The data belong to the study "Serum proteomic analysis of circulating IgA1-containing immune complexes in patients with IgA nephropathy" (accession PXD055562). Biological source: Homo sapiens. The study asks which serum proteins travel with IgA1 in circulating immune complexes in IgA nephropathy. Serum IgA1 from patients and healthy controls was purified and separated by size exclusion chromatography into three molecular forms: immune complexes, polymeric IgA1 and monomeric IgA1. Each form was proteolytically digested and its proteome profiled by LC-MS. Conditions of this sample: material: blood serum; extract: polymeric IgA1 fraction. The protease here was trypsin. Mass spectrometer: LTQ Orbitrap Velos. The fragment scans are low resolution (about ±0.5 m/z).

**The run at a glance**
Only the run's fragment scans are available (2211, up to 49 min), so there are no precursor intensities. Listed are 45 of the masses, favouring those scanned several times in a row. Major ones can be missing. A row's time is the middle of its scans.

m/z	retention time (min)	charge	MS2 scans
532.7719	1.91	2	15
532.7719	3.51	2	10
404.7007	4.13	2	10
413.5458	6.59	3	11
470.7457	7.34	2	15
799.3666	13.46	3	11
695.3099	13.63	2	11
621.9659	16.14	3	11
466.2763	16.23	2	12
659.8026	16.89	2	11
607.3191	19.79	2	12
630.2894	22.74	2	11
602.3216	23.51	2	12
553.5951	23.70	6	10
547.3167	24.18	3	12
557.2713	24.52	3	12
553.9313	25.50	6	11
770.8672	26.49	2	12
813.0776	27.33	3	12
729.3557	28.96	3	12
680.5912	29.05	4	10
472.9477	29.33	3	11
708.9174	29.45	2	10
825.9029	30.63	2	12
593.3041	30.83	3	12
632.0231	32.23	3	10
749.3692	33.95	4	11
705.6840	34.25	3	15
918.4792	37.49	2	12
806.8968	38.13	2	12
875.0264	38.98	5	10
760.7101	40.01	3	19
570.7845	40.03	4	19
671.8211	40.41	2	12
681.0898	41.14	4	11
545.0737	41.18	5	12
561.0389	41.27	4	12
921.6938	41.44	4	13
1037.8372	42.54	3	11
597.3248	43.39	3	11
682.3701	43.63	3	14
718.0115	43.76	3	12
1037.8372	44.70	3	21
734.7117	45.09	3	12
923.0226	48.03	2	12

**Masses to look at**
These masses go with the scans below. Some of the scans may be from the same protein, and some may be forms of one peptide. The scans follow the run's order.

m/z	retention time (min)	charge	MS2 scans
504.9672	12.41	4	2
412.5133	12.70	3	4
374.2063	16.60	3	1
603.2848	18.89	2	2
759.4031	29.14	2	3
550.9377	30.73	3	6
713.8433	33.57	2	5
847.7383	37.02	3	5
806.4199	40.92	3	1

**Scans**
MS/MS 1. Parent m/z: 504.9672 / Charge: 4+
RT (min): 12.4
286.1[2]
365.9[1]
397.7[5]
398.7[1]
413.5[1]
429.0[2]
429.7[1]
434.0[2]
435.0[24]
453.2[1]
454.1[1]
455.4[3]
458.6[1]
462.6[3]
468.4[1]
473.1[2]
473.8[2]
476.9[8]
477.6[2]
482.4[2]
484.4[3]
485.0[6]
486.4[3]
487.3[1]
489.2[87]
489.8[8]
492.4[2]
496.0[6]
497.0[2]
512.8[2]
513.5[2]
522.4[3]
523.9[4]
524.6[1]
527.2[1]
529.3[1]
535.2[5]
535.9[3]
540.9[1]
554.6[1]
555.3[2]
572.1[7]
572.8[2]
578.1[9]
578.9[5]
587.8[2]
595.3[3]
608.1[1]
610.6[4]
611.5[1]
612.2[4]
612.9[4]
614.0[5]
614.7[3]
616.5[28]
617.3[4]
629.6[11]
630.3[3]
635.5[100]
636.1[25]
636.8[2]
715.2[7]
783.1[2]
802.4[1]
Assignment: IGDQWDKQHDM[Oxidation]GHM[Oxidation]MR
Estimated confidence: 50%
Could also be: IGDQWDKQHDM[Oxidation]GHMM[Oxidation]R 45%
The site of the modification is ambiguous.
Assignments, taking the likeliest candidate: 523.9 y8++; 578.1 y13+++; 616.5 y14+++; 635.5 y15+++; 286.1 b3; 715.2 b6; 486.4 b8++; 435.0 y10+++ or y3-H2O; 629.6 y15-H2O+++ or y15-NH3+++

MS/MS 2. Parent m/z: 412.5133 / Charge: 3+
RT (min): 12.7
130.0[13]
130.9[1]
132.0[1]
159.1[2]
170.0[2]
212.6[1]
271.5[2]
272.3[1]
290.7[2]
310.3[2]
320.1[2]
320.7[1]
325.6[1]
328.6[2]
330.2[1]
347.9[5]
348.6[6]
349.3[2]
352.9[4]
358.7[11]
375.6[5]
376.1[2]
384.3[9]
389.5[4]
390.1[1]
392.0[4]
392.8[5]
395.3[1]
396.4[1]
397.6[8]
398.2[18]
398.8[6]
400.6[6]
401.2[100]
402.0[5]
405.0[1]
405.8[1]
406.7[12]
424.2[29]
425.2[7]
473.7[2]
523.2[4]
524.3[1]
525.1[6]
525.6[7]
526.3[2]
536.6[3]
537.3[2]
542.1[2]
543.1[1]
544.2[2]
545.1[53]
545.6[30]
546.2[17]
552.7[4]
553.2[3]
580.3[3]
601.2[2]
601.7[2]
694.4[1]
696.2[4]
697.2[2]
Assignment: WCHDNGVNYK
Estimated confidence: 99%
Could also be: none
Assignments: 424.2 y3; 523.2 y4; 580.3 y5; 290.7 y5++; 473.7 y8++; 542.1 b4; 545.1 b9++; 130.0 y1-NH3; 397.6 b7-H2O++; 425.2 y3 M+1; 524.3 y4 M+1; 543.1 b4 M+1

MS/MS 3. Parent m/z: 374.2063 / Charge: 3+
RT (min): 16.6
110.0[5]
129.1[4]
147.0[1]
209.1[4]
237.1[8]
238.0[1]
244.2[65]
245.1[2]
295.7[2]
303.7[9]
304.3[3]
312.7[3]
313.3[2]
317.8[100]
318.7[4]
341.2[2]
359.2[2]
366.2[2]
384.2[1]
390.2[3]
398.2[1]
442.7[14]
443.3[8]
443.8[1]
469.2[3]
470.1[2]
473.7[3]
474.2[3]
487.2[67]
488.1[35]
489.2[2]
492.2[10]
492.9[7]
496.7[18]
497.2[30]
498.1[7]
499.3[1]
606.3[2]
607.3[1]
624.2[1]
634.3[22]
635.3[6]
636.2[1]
Assignment: HVFIHPGWK
Estimated confidence: 99%
Could also be: none
Assignments: 390.2 y3; 487.2 y4; 244.2 y4++; 624.2 y5; 312.7 y5++; 442.7 y7++; 492.2 y8++; 237.1 b2; 497.2 b4; 634.3 b5; 317.8 b5++; 129.1 y1-H2O; 303.7 y5-H2O++; 209.1 a2; 498.1 b4 M+1; 635.3 b5 M+1

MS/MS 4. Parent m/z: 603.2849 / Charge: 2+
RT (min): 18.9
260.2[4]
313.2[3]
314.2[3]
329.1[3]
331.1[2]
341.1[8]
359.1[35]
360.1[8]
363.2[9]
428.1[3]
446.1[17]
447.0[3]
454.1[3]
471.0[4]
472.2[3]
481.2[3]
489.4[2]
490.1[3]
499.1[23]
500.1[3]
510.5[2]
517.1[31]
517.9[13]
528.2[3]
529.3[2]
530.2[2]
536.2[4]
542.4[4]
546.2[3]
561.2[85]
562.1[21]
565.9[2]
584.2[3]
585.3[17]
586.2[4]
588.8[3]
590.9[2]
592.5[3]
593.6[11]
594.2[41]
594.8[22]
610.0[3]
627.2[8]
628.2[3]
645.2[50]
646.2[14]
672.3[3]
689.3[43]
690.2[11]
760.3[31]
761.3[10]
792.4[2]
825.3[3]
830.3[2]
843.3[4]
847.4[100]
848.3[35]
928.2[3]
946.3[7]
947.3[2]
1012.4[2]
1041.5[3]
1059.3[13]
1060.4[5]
Assignment: DGWSAQPTCIK
Estimated confidence: 99%
Could also be: none
Assignments: 260.2 y2; 363.2 y3; 561.2 y5; 689.3 y6; 760.3 y7; 847.4 y8; 359.1 b3; 446.1 b4; 517.1 b5; 645.2 b6; 843.3 b8; 946.3 b9; 1059.3 b10; 672.3 y6-NH3; 830.3 y8-NH3; 341.1 b3-H2O; 428.1 b4-H2O; 499.1 b5-H2O; 627.2 b6-H2O; 825.3 b8-H2O; 1041.5 b10-H2O; 331.1 a3; 594.2 parent-H2O++; 360.1 b3 M+1; 447.0 b4 M+1; 500.1 b5-H2O M+1; 562.1 y5 M+1; 646.2 b6 M+1; 690.2 y6 M+1; 761.3 y7 M+1; 848.3 y8 M+1; 947.3 b9 M+1; 1060.4 b10 M+1

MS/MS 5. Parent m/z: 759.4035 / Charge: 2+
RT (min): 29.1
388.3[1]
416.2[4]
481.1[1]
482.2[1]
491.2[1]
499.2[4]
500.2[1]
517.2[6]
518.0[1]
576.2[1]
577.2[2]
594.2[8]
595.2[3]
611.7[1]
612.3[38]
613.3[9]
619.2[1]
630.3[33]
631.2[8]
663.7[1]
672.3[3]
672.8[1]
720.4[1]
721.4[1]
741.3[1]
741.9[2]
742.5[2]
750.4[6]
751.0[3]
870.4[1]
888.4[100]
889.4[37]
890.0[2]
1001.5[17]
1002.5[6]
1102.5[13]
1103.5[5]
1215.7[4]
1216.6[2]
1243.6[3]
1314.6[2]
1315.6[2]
Assignment: SSQLTLPATQCLAGK
Estimated confidence: 99%
Could also be: none
Assignments: 491.2 y5; 619.2 y6; 888.4 y9; 1001.5 y10; 1102.5 y11; 1215.7 y12; 672.3 y13++; 416.2 b4; 517.2 b5; 630.3 b6; 1243.6 b12; 1314.6 b13; 870.4 y9-H2O; 499.2 b5-H2O; 612.3 b6-H2O; 750.4 parent-H2O++; 518.0 b5 M+1; 631.2 b6 M+1; 889.4 y9 M+1; 1002.5 y10 M+1; 1103.5 y11 M+1; 1216.6 y12 M+1

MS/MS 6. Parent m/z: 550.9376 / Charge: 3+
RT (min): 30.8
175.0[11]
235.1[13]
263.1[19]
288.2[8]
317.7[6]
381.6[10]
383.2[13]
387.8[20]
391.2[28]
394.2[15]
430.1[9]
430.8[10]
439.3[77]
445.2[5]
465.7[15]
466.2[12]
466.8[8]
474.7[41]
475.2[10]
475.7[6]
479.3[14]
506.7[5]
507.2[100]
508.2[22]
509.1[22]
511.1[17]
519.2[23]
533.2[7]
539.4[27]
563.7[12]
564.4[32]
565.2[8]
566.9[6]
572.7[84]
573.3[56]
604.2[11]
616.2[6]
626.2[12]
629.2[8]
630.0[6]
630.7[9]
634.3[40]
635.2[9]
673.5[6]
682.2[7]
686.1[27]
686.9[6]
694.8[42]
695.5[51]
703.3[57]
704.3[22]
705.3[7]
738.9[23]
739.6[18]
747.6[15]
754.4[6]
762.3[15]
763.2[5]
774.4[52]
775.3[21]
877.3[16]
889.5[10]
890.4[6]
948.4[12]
Assignment: YVMLPVADQDQCIR
Estimated confidence: 99%
Could also be: none
Assignments: 175.0 y1; 288.2 y2; 391.2 y3; 519.2 y4; 634.3 y5; 317.7 y5++; 762.3 y6; 381.6 y6++; 877.3 y7; 439.3 y7++; 948.4 y8; 474.7 y8++; 572.7 y10++; 629.2 y11++; 694.8 y12++; 263.1 b2; 394.2 b3; 507.2 b4; 604.2 b5; 703.3 b6; 774.4 b7; 387.8 b7++; 889.5 b8; 445.2 b8++; 509.1 b9++; 566.9 b10++; 630.7 b11++; 682.2 b12++; 738.9 b13++; 616.2 y5-H2O; 430.1 y7-H2O++; 235.1 a2; 479.3 a4; 508.2 b4 M+1; 635.2 y5 M+1; 704.3 b6 M+1; 763.2 y6 M+1; 775.3 b7 M+1; 890.4 b8 M+1

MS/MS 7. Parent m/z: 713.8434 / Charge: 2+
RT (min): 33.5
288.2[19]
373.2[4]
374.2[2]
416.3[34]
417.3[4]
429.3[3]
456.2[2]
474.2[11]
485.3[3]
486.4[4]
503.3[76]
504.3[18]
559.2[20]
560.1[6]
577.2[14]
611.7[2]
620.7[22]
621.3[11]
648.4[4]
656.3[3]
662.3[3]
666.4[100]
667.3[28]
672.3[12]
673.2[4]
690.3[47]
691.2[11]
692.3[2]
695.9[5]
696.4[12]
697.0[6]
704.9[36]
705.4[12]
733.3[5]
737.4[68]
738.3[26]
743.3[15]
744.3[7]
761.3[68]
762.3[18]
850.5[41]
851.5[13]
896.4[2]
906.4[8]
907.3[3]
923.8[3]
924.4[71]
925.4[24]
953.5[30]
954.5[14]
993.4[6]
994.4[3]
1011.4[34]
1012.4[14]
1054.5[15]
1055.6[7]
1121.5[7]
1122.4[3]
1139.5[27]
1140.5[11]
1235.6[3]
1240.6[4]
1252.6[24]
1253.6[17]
Assignment: GEWTCIAYSQLR
Estimated confidence: 99%
Could also be: none
Assignments: 288.2 y2; 416.3 y3; 503.3 y4; 666.4 y5; 737.4 y6; 850.5 y7; 953.5 y8; 1054.5 y9; 1240.6 y10; 620.7 y10++; 373.2 b3; 474.2 b4; 577.2 b5; 690.3 b6; 761.3 b7; 924.4 b8; 1011.4 b9; 1139.5 b10; 1252.6 b11; 485.3 y4-H2O; 486.4 y4-NH3; 648.4 y5-H2O; 456.2 b4-H2O; 559.2 b5-H2O; 672.3 b6-H2O; 743.3 b7-H2O; 906.4 b8-H2O; 993.4 b9-H2O; 1121.5 b10-H2O; 1235.6 b11-NH3; 662.3 a6; 733.3 a7; 896.4 a8; 704.9 parent-H2O++; 417.3 y3 M+1; 504.3 y4 M+1; 560.1 b5-H2O M+1; 667.3 y5 M+1; 673.2 b6-H2O M+1; 691.2 b6 M+1; 738.3 y6 M+1; 744.3 b7-H2O M+1; 762.3 b7 M+1; 851.5 y7 M+1; 907.3 b8-H2O M+1; 925.4 b8 M+1; 954.5 y8 M+1; 994.4 b9-H2O M+1; 1012.4 b9 M+1; 1055.6 y9 M+1; 1140.5 b10 M+1; 1253.6 b11 M+1

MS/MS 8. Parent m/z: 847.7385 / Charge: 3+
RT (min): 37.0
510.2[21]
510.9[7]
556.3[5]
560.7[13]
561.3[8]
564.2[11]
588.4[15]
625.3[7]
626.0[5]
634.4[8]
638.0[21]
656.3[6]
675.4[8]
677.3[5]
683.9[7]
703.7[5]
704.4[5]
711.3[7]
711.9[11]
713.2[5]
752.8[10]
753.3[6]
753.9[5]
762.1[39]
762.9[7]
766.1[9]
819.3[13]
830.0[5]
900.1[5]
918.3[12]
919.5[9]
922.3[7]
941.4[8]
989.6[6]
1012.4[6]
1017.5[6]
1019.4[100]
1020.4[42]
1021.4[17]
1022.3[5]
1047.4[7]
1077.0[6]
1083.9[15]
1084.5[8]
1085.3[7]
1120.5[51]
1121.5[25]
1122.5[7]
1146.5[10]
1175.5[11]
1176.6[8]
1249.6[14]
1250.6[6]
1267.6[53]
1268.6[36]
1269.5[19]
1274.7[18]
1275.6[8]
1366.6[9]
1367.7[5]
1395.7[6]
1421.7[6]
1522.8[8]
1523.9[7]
Assignment: VEKPTADAEAYVFTPNMICAGGEK
Estimated confidence: 90%
Could also be: none
Assignments: 564.2 y6; 677.3 y7; 922.3 y9; 1019.4 y10; 510.2 y10++; 1120.5 y11; 560.7 y11++; 1267.6 y12; 634.4 y12++; 1366.6 y13; 683.9 y13++; 941.4 b9; 1012.4 b10; 1175.5 b11; 588.4 b11++; 1274.7 b12; 638.0 b12++; 1421.7 b13; 711.3 b13++; 1522.8 b14; 762.1 b14++; 989.6 b18++; 1249.6 y12-H2O; 625.3 y12-H2O++; 1083.9 y21-H2O++; 752.8 b14-H2O++; 1020.4 y10 M+1; 1121.5 y11 M+1; 1176.6 b11 M+1; 1268.6 y12 M+1; 1275.6 b12 M+1; 1367.7 y13 M+1; 1523.9 b14 M+1

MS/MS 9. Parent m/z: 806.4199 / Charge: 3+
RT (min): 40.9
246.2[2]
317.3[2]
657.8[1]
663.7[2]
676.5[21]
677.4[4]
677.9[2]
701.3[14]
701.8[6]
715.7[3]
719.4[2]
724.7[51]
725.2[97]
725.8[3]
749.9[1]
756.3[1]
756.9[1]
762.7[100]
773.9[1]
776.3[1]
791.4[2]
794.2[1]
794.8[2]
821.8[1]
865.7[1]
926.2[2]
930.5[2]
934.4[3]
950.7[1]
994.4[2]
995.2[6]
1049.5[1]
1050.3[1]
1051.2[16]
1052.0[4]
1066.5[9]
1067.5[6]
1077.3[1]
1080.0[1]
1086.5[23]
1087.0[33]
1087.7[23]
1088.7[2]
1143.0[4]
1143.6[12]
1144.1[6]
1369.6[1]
Assignment: AEGAWPRGPGPGAVQREAAELAAR
Estimated confidence: 90%
Could also be: none
Assignments: 246.2 y2; 1051.2 b21++; 1087.0 b22++; 725.2 b22+++; 701.3 y7 or b21+++

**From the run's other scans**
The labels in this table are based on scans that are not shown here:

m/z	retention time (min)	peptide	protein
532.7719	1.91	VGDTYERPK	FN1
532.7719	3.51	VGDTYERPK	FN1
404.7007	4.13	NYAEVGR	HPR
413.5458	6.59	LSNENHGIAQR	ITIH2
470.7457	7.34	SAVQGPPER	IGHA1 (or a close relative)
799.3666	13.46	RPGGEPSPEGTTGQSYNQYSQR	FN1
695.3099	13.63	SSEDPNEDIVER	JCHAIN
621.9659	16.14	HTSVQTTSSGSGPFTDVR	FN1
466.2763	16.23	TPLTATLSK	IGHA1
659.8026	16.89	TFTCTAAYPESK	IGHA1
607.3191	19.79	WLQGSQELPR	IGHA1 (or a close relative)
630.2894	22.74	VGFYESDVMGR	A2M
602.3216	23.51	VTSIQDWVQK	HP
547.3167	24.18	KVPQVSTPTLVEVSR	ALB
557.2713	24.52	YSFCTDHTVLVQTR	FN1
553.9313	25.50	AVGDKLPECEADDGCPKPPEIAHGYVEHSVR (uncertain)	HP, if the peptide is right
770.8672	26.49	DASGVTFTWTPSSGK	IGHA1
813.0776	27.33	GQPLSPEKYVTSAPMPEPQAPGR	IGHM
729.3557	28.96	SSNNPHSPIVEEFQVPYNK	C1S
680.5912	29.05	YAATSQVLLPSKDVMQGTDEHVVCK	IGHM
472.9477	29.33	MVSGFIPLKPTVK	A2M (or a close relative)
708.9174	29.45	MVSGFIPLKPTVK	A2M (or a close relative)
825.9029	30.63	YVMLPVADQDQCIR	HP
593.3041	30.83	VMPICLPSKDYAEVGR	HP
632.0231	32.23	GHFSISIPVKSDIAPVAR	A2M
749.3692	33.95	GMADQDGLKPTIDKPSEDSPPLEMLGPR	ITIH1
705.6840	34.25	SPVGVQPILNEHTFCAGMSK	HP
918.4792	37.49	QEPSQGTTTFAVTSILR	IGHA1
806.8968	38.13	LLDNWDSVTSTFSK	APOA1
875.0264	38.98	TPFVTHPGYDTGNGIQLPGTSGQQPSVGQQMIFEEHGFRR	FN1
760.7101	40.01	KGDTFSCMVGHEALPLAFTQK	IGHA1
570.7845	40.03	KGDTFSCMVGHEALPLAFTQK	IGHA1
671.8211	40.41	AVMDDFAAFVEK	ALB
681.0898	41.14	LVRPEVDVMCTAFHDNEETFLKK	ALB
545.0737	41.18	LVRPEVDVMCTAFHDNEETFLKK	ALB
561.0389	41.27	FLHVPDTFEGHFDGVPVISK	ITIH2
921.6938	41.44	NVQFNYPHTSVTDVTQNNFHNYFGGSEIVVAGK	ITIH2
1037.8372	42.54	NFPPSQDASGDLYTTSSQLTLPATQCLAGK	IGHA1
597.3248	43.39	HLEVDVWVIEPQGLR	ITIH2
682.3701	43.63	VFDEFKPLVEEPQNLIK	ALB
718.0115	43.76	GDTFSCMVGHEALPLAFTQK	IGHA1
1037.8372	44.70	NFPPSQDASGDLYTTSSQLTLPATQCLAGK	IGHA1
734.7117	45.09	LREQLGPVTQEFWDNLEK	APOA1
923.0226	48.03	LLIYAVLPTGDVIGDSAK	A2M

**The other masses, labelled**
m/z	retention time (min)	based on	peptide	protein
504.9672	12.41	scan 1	IGDQWDKQHDM[Oxidation]GHM[Oxidation]MR (site uncertain)	FN1
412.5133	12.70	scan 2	WCHDNGVNYK	FN1
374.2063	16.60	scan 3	HVFIHPGWK	C1S
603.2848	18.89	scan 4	DGWSAQPTCIK	CFH
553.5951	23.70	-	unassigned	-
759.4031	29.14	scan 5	SSQLTLPATQCLAGK	IGHA1
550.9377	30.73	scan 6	YVMLPVADQDQCIR	HP
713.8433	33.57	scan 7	GEWTCIAYSQLR	FN1
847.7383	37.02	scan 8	VEKPTADAEAYVFTPNMICAGGEK	C1S
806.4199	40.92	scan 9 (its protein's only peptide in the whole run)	AEGAWPRGPGPGAVQREAAELAAR	HMX1 (rests on one peptide)

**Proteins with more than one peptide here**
- Scans 1, 2 and 7: 3 peptides of Fibronectin (FN1, P02751). These scans cover residues 480-495, 504-515 and 2341-2350 of its 2477 residues.
- Scans 3 and 8: 2 peptides of Complement C1s subcomponent (C1S, P09871). These scans cover residues 507-515 and 600-623 of its 688 residues.